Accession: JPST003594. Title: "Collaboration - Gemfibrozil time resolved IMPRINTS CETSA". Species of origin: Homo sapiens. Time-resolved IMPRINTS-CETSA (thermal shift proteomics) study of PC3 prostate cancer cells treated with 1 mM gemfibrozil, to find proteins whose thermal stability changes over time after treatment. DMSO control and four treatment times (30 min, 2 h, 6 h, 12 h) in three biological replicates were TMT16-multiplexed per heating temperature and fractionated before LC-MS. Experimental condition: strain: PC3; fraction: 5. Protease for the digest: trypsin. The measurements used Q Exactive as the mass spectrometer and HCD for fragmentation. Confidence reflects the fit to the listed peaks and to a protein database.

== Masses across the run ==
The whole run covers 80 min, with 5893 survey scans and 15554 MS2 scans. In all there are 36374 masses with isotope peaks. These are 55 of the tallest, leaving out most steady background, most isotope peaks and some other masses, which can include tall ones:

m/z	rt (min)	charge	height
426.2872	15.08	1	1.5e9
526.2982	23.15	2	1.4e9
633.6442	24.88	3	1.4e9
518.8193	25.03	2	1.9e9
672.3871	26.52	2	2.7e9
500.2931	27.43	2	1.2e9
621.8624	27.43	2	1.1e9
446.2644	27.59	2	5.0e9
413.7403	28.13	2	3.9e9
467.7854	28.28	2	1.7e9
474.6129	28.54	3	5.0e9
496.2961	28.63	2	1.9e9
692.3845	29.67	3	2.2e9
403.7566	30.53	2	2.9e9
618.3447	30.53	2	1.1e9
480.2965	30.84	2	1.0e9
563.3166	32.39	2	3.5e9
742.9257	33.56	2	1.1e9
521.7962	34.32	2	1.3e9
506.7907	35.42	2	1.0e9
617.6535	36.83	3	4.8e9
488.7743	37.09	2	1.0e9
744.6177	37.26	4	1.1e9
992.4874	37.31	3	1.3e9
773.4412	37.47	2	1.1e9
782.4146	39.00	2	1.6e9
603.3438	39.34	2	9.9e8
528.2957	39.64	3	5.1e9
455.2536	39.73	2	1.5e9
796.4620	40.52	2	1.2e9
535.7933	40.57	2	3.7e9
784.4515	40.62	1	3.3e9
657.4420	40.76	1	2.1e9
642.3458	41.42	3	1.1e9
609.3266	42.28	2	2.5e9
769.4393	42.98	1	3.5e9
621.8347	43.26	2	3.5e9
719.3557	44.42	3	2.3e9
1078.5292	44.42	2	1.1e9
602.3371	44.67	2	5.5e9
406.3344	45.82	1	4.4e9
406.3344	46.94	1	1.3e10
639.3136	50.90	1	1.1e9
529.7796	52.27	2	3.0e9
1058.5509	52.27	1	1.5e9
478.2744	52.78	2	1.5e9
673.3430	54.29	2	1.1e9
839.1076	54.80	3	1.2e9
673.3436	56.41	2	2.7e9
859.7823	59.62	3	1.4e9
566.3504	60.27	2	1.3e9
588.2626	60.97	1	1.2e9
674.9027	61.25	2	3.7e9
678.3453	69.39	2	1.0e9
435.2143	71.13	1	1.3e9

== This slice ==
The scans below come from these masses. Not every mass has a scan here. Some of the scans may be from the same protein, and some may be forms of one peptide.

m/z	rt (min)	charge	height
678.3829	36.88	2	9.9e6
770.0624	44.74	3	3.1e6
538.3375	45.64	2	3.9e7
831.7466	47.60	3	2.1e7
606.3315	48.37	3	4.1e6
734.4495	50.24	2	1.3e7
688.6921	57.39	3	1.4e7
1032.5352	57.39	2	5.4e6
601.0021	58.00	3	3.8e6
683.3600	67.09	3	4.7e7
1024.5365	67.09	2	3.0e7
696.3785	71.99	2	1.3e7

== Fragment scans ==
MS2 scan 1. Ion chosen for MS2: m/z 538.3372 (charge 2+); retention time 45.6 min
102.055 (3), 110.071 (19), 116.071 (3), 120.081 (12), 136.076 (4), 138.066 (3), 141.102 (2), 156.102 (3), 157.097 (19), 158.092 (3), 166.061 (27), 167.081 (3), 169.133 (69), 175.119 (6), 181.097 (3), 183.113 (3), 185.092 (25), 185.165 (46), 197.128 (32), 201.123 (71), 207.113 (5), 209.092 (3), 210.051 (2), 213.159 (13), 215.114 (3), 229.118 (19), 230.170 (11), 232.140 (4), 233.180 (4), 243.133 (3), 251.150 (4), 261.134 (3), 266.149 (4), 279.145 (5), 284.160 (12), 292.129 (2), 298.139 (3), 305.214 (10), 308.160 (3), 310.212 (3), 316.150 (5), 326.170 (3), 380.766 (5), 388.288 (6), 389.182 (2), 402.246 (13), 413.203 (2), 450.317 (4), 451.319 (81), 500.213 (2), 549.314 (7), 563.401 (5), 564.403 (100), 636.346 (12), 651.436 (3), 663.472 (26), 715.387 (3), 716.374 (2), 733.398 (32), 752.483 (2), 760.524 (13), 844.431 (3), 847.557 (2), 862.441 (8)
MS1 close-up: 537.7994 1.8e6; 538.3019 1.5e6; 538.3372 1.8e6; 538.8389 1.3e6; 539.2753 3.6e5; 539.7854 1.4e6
Fragment assignments: 157.097 [int. SP-CO], 167.081 [int. SP-H2O], 169.133 [int. PV-CO], 185.092 [int. SP], 185.165 [int. VL-CO], 197.128 [int. PV], 201.123 [a_2], 213.159 [int. VL], 229.118 [b_2], 266.149 [int. SPV-H2O], 284.160 [int. SPV], 298.139 [b_3-H2O], 305.214 [tag ion], 310.212 [int. PVL], 316.150 [b_3], 380.766 [y_4^2+], 413.203 [b_4], 451.319 [y_1], 564.403 [y_2], 663.472 [y_3], 760.524 [y_4], 847.557 [y_5]
Putative IDs:
1. DISPVLK[TMTpro] - 0.95

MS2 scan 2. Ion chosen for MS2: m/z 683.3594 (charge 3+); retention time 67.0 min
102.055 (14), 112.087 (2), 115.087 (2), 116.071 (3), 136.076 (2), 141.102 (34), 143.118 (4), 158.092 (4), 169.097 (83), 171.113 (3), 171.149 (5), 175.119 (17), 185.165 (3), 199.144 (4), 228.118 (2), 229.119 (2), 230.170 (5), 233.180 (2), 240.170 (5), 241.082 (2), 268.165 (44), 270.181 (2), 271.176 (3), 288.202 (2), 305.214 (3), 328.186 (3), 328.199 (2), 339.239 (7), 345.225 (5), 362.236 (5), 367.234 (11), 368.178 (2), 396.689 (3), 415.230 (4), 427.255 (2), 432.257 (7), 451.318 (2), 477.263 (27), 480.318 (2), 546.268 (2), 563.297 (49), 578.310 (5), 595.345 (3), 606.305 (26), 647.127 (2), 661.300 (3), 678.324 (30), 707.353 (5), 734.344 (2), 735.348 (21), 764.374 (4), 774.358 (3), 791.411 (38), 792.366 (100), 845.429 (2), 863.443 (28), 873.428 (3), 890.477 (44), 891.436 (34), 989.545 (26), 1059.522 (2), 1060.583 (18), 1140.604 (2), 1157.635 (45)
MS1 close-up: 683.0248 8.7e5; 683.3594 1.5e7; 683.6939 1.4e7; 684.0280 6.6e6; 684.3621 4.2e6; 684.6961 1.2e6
Fragment assignments: 102.055 [imm E], 112.087 [imm R-NH3], 141.102 [int. PA-CO], 143.118 [int. AV-CO], 158.092 [y_1-NH3], 169.097 [int. PA], 171.113 [int. AV], 171.149 [int. VV-CO], 175.119 [y_1], 199.144 [int. VV], 229.119 [int. ID], 268.165 [int. VPA], 270.181 [int. AVV], 271.176 [y_2-NH3], 288.202 [y_2], 305.214 [tag ion], 328.186 [int. VID], 328.199 [y_3-NH3], 345.225 [y_3], 362.236 [b_1], 367.234 [int. VPAV], 415.230 [y_4-NH3], 427.255 [int. VVID], 432.257 [y_4], 477.263 [b_2], 480.318 [int. PAVVI], 546.268 [y_5-NH3], 563.297 [y_5], 578.310 [a_3], 595.345 [int. PAVVID], 606.305 [b_3], 661.300 [y_6-NH3], 678.324 [y_6], 707.353 [a_4], 735.348 [b_4], 764.374 [a_5], 774.358 [b_5-H2O], 791.411 [y_7], 792.366 [b_5], 863.443 [a_6], 873.428 [b_6-H2O], 890.477 [y_8], 891.436 [b_6], 989.545 [y_9], 1059.522 [b_8], 1060.583 [y_10], 1157.635 [y_11]
Putative IDs:
1. [TMTpro]-GDEEGVPAVVIDMSGLR - 0.99

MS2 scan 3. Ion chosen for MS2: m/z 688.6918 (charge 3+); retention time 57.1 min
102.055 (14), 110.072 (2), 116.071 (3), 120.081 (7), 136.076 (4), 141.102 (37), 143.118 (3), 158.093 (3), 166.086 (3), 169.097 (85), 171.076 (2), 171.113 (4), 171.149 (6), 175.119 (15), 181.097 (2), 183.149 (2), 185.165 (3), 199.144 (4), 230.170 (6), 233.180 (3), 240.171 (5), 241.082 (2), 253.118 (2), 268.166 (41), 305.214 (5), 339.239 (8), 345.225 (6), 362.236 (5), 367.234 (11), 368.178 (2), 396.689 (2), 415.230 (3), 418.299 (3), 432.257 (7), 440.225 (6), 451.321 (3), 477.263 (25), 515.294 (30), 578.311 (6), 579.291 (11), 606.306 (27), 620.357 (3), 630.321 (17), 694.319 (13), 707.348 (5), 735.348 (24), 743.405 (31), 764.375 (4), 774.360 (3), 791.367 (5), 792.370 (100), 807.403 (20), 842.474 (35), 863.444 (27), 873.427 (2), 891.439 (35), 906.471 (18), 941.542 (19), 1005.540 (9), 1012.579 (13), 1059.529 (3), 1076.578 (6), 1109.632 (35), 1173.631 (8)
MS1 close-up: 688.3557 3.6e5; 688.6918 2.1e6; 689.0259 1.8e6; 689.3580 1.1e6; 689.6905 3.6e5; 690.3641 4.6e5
Relative to scan 2, this peptide measures about 16.00 Da heavier. The peaks in common include scan 2's b_3, b_4, b_5, b_6, b_8, y_1, y_3 and y_4. Moved by the same mass: scan 2's y_5 to 579.291, y_6 to 694.319, y_7 to 807.403, y_8 to 906.471, y_9 to 1005.540.
Fragment assignments: 102.055 [imm E], 141.102 [int. PA-CO], 143.118 [int. AV-CO], 158.093 [y_1-NH3], 169.097 [int. PA], 171.113 [int. AV], 171.149 [int. VV-CO], 175.119 [y_1], 199.144 [int. VV], 268.166 [int. VPA], 305.214 [tag ion], 345.225 [y_3], 362.236 [b_1], 367.234 [int. VPAV], 415.230 [y_4-NH3], 432.257 [y_4], 477.263 [b_2], 515.294 [y_5-CH4SO], 578.311 [a_3], 579.291 [y_5], 606.306 [b_3], 630.321 [y_6-CH4SO], 694.319 [y_6], 735.348 [b_4], 743.405 [y_7-CH4SO], 764.375 [a_5], 774.360 [b_5-H2O], 792.370 [b_5], 807.403 [y_7], 842.474 [y_8-CH4SO], 863.444 [a_6], 873.427 [b_6-H2O], 891.439 [b_6], 906.471 [y_8], 941.542 [y_9-CH4SO], 1005.540 [y_9], 1012.579 [y_10-CH4SO], 1059.529 [b_8], 1076.578 [y_10], 1109.632 [y_11-CH4SO], 1173.631 [y_11]
Putative IDs:
1. [TMTpro]-GDEEGVPAVVIDM[Oxidation]SGLR - 0.99

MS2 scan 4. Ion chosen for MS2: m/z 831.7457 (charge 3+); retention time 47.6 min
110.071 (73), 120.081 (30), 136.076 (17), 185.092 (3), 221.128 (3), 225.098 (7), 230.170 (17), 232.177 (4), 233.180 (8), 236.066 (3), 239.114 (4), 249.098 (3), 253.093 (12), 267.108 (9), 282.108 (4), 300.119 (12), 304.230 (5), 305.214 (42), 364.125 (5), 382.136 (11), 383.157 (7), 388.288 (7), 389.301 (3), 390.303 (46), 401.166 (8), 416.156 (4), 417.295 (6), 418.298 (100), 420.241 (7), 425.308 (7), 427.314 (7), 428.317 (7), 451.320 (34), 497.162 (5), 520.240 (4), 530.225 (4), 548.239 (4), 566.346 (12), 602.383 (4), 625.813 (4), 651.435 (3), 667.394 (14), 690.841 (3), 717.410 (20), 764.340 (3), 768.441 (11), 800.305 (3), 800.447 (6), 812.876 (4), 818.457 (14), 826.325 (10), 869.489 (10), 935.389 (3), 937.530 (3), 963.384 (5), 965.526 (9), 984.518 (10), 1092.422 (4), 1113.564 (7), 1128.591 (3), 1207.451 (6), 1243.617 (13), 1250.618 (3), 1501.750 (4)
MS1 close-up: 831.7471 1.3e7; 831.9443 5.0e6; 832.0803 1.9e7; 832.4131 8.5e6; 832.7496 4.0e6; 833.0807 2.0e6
Fragment assignments: 110.071 [imm H], 120.081 [imm F], 136.076 [imm Y], 185.092 [int. PS], 225.098 [int. DH-CO], 239.114 [int. HE-CO], 249.098 [int. HE-H2O], 253.093 [int. DH], 267.108 [int. HE], 282.108 [int. PSD-H2O], 300.119 [int. PSD], 305.214 [tag ion], 364.125 [int. DHE-H2O], 382.136 [int. DHE], 390.303 [a_1], 401.166 [int. PSDT], 416.156 [int. YDH], 418.298 [b_1], 451.320 [y_1], 497.162 [int. DHED], 548.239 [int. PSDTF], 566.346 [y_2], 602.383 [b_3], 625.813 [y_8^2+], 667.394 [y_3], 690.841 [b_9^2+], 717.410 [b_4], 768.441 [y_4], 800.447 [b_5-H2O], 812.876 [b_11^2+], 818.457 [b_5], 869.489 [y_5], 937.530 [a_6], 965.526 [b_6], 984.518 [y_6], 1113.564 [y_7], 1128.591 [b_7], 1243.617 [b_8], 1250.618 [y_8]
Putative IDs:
1. [TMTpro]-IPSDTFYDHEDTTTDK[TMTpro] - 0.99

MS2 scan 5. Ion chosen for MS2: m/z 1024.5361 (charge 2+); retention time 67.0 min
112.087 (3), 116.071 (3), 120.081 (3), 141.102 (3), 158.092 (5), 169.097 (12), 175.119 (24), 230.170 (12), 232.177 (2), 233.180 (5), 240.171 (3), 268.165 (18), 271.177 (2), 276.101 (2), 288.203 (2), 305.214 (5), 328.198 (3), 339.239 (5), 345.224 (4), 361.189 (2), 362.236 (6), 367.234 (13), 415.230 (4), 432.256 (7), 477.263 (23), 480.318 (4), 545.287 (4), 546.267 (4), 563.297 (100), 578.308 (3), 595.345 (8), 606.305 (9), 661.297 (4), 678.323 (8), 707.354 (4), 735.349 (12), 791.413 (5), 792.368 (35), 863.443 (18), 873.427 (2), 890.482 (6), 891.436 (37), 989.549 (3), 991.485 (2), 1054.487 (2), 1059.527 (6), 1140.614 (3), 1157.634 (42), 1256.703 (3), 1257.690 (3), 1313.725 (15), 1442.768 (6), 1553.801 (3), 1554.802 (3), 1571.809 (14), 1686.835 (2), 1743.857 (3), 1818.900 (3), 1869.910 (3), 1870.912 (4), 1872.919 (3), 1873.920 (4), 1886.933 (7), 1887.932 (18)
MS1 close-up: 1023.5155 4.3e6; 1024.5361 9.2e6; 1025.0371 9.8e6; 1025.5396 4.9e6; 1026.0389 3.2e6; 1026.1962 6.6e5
The same neutral mass as scan 2, in a different charge state and at about the same time. Shared peaks include that scan's y_3, y_4, y_5, y_6, y_7, y_8, y_9 and y_11.
Fragment assignments: 112.087 [imm R-NH3], 141.102 [int. PA-CO], 158.092 [y_1-NH3], 169.097 [int. PA], 175.119 [y_1], 268.165 [int. VPA], 271.177 [y_2-NH3], 276.101 [int. MSG], 288.203 [y_2], 305.214 [tag ion], 328.198 [y_3-NH3], 345.224 [y_3], 362.236 [b_1], 367.234 [int. VPAV], 415.230 [y_4-NH3], 432.256 [y_4], 477.263 [b_2], 480.318 [int. PAVVI], 545.287 [y_5-H2O], 546.267 [y_5-NH3], 563.297 [y_5], 578.308 [a_3], 595.345 [int. PAVVID], 606.305 [b_3], 661.297 [y_6-NH3], 678.323 [y_6], 707.354 [a_4], 735.349 [b_4], 791.413 [y_7], 792.368 [b_5], 863.443 [a_6], 873.427 [b_6-H2O], 890.482 [y_8], 891.436 [b_6], 989.549 [y_9], 1059.527 [b_8], 1140.614 [y_11-NH3], 1157.634 [y_11], 1256.703 [y_12], 1313.725 [y_13], 1442.768 [y_14], 1553.801 [y_15-H2O], 1554.802 [y_15-H2O isotope], 1571.809 [y_15], 1686.835 [y_16]
Putative IDs:
1. [TMTpro]-GDEEGVPAVVIDMSGLR - 0.99

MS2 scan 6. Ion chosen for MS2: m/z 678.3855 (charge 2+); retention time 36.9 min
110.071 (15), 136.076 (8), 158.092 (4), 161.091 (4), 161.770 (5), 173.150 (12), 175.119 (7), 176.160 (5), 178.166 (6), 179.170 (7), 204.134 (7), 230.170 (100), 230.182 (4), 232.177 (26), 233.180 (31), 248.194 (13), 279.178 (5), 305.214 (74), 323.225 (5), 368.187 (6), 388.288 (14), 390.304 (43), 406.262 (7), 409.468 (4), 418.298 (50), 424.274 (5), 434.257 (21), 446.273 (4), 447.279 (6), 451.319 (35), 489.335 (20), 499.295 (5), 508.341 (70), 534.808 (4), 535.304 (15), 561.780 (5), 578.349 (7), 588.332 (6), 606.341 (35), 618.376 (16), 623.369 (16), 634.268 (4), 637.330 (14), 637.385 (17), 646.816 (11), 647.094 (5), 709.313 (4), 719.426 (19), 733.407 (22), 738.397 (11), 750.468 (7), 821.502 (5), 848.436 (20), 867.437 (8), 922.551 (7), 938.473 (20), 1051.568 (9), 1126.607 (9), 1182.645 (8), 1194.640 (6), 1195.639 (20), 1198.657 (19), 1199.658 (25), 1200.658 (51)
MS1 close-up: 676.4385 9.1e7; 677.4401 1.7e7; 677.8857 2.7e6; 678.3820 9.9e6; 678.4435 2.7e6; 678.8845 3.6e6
Fragment assignments: 305.214 [tag ion], 390.304 [a_1], 418.298 [b_1], 451.319 [y_1], 489.335 [b_2], 508.341 [y_2], 606.341 [y_3-NH3], 618.376 [b_3], 623.369 [y_3], 733.407 [b_4], 738.397 [y_4], 848.436 [b_5], 867.437 [y_5], 938.473 [y_6]
Putative IDs:
1. [TMTpro]-IAEDDGK[TMTpro] - 0.99

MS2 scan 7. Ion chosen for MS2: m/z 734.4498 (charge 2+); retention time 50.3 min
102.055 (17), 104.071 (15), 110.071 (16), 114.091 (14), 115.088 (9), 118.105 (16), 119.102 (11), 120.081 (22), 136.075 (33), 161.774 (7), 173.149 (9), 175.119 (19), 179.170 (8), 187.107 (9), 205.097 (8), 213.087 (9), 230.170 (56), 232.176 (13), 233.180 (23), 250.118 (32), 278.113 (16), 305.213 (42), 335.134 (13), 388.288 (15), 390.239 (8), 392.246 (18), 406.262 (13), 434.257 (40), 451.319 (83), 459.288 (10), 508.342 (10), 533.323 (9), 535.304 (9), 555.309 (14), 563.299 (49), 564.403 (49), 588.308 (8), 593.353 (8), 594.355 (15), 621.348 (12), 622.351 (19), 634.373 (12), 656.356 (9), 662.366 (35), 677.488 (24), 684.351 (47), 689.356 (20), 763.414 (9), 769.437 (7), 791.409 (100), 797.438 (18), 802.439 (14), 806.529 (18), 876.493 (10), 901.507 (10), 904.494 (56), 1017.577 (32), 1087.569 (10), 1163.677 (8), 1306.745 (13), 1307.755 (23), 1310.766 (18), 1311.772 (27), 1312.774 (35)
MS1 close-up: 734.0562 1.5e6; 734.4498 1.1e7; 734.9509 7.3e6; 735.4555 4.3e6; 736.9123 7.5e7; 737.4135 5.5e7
Fragment assignments: 102.055 [imm E], 305.213 [tag ion], 406.262 [a_1], 434.257 [b_1], 451.319 [y_1], 535.304 [a_2], 563.299 [b_2], 564.403 [y_2], 634.373 [a_3], 662.366 [b_3], 677.488 [y_3], 763.414 [a_4], 791.409 [b_4], 806.529 [y_4], 876.493 [a_5], 904.494 [b_5], 1017.577 [b_6]
Putative IDs:
1. [TMTpro]-EEVEILK[TMTpro] - 0.70
2. [TMTpro]-EIDELIK[TMTpro] - 0.30

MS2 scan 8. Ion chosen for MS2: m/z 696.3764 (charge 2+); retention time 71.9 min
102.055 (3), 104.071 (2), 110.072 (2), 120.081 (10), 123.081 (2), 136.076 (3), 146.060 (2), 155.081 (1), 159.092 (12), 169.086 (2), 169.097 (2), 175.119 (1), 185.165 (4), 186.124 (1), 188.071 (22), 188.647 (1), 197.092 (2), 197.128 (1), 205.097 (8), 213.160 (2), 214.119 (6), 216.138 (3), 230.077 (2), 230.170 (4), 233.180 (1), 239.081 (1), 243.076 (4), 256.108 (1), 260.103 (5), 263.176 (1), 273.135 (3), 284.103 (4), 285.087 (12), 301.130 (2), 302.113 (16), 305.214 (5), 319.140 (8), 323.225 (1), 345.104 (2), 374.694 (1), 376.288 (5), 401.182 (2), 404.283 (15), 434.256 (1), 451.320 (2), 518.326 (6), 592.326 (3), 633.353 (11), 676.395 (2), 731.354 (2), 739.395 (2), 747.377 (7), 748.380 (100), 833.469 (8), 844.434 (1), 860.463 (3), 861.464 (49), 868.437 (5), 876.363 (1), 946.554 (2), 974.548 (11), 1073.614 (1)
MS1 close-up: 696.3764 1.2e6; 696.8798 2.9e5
Fragment assignments: 159.092 [imm W], 185.165 [int. IV-CO], 186.124 [int. VN-CO], 205.097 [y_1], 213.160 [int. IV], 214.119 [int. VN], 230.077 [int. ND], 301.130 [y_2-H2O], 302.113 [y_2-NH3], 305.214 [tag ion], 319.140 [y_2], 345.104 [int. NDD], 376.288 [a_1], 401.182 [y_3-NH3], 404.283 [b_1], 518.326 [b_2], 633.353 [b_3], 731.354 [b_4-NH3], 748.380 [b_4], 833.469 [a_5], 844.434 [b_5-NH3], 861.464 [b_5], 946.554 [a_6], 974.548 [b_6], 1073.614 [b_7]
Putative IDs:
1. [TMTpro]-VNDDIIVNW - 0.99

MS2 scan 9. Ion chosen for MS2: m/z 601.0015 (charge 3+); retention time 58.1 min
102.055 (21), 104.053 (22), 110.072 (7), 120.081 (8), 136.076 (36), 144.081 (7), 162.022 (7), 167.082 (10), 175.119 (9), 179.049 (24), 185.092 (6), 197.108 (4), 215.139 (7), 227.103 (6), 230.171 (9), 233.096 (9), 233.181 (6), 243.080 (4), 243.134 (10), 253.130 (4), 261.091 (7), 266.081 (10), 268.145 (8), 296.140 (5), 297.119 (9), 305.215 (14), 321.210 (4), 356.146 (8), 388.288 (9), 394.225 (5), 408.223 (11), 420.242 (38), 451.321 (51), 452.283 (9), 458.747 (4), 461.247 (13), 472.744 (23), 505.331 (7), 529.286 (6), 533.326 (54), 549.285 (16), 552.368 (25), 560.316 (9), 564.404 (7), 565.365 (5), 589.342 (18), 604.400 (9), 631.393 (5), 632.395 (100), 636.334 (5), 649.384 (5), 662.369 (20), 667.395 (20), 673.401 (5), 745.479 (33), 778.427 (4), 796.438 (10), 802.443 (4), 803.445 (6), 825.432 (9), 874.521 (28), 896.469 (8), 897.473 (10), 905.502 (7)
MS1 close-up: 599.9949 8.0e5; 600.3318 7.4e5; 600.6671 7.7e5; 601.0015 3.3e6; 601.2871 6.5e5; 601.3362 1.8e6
Fragment assignments: 102.055 [imm E], 104.053 [imm M], 215.139 [int. IE-CO], 233.096 [int. EM-CO], 243.080 [int. EM-H2O], 243.134 [int. IE], 261.091 [int. EM], 305.215 [tag ion], 420.242 [b_1], 451.321 [y_1], 505.331 [a_2], 533.326 [b_2], 552.368 [y_2], 604.400 [a_3], 632.395 [b_3], 649.384 [y_3-H2O], 667.395 [y_3], 745.479 [b_4], 778.427 [y_4-H2O], 796.438 [y_4], 874.521 [b_5]
Putative IDs:
1. [TMTpro]-DIVIEMEDTK[TMTpro] - 0.99

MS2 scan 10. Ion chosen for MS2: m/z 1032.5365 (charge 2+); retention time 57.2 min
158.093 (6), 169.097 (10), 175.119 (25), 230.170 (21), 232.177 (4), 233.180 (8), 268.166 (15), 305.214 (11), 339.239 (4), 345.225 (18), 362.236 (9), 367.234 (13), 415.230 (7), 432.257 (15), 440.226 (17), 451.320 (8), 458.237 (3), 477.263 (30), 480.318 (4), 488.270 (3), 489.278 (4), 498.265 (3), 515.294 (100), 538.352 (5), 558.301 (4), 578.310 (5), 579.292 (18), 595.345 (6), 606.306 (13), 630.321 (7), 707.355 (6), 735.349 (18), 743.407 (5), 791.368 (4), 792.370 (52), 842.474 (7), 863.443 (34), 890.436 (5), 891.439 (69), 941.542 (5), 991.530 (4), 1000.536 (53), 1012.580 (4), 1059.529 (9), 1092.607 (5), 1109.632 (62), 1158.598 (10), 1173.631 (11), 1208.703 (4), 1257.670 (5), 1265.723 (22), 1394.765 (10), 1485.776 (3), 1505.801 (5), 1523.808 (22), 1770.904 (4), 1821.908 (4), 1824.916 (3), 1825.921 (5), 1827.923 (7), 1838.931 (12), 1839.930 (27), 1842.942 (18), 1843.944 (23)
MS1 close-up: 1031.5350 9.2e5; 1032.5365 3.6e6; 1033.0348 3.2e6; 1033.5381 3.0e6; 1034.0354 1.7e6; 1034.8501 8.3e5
Same neutral mass as scan 3, at another charge and at about the same time. Shared peaks include that scan's b_5, b_6, b_8, y_1, y_3, y_4, y_5 and y_11.
Fragment assignments: 158.093 [y_1-NH3], 175.119 [y_1], 268.166 [int. VPA], 305.214 [tag ion], 345.225 [y_3], 362.236 [b_1], 367.234 [int. VPAV], 415.230 [y_4-NH3], 432.257 [y_4], 477.263 [b_2], 480.318 [int. PAVVI], 515.294 [y_5-CH4SO], 578.310 [a_3], 579.292 [y_5], 595.345 [int. PAVVID], 606.306 [b_3], 630.321 [y_6-CH4SO], 707.355 [a_4], 735.349 [b_4], 743.407 [y_7-CH4SO], 792.370 [b_5], 842.474 [y_8-CH4SO], 863.443 [a_6], 891.439 [b_6], 941.542 [y_9-CH4SO], 1000.536 [p-CH4SO^2+], 1012.580 [y_10-CH4SO], 1059.529 [b_8], 1109.632 [y_11-CH4SO], 1158.598 [b_9], 1173.631 [y_11], 1208.703 [y_12-CH4SO], 1257.670 [b_10], 1265.723 [y_13-CH4SO], 1394.765 [y_14-CH4SO], 1485.776 [b_12], 1523.808 [y_15-CH4SO]
Putative IDs:
1. [TMTpro]-GDEEGVPAVVIDM[Oxidation]SGLR - 0.99

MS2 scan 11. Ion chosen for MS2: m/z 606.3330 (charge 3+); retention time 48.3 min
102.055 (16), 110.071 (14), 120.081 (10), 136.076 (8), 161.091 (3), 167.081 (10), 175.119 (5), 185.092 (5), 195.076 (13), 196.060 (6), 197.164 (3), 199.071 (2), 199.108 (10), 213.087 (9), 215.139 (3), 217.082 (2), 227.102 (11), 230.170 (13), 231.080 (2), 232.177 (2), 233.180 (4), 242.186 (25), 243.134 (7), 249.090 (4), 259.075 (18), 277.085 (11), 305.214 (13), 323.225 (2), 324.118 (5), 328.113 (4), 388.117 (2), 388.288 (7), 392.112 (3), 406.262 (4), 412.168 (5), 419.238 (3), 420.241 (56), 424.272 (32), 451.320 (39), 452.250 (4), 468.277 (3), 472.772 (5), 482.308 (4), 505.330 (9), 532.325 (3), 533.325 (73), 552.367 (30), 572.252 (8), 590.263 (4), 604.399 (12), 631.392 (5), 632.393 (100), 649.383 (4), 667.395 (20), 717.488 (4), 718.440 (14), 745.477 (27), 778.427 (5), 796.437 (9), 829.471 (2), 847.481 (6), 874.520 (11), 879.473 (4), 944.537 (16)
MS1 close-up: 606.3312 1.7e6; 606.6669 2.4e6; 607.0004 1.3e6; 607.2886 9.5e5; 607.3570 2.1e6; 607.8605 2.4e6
Against scan 9, the neutral mass is about 15.99 Da heavier. Recurring here: scan 9's b_2, b_3, b_4, b_5, y_1, y_2, y_3 and y_4.
Fragment assignments: 102.055 [imm E], 199.071 [int. DT-H2O], 215.139 [int. IE-CO], 217.082 [int. DT], 243.134 [int. IE], 249.090 [int. EM[Oxidation]-CO], 259.075 [int. EM[Oxidation]-H2O], 277.085 [int. EM[Oxidation]], 305.214 [tag ion], 392.112 [int. M[Oxidation]ED], 420.241 [b_1], 451.320 [y_1], 505.330 [a_2], 533.325 [b_2], 552.367 [y_2], 604.399 [a_3], 632.393 [b_3], 649.383 [y_3-H2O], 667.395 [y_3], 717.488 [a_4], 745.477 [b_4], 778.427 [y_4-H2O], 796.437 [y_4], 874.520 [b_5], 879.473 [y_5-CH4SO]
Putative IDs:
1. [TMTpro]-DIVIEM[Oxidation]EDTK[TMTpro] - 0.99

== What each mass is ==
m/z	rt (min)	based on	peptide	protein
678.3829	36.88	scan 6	[TMTpro]-IAEDDGK[TMTpro]	DAG1
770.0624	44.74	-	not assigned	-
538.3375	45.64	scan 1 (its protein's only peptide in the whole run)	DISPVLK[TMTpro]	APRT (or a close relative) (rests on one peptide)
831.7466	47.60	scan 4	[TMTpro]-IPSDTFYDHEDTTTDK[TMTpro]	DAG1
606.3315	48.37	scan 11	[TMTpro]-DIVIEM[Oxidation]EDTK[TMTpro]	MYOF
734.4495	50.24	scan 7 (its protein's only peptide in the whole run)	[TMTpro]-EEVEILK[TMTpro] (uncertain)	TSC22D3, if the peptide is right (rests on one peptide)
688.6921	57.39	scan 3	[TMTpro]-GDEEGVPAVVIDM[Oxidation]SGLR	LCP1
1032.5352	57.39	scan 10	[TMTpro]-GDEEGVPAVVIDM[Oxidation]SGLR	LCP1
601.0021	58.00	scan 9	[TMTpro]-DIVIEMEDTK[TMTpro]	MYOF
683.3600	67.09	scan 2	[TMTpro]-GDEEGVPAVVIDMSGLR	LCP1
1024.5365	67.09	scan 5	[TMTpro]-GDEEGVPAVVIDMSGLR	LCP1
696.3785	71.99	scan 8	[TMTpro]-VNDDIIVNW	LCP1

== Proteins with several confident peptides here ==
- Scans 2, 3, 5, 8 and 10: 2 peptides of Plastin-2 (LCP1, P13796). These scans cover residues 310-326 and 516-524 of its 627 residues.
- Scans 4 and 6: 2 peptides of Dystroglycan 1 (DAG1, Q14118). These scans cover residues 518-533 and 681-687 of its 895 residues.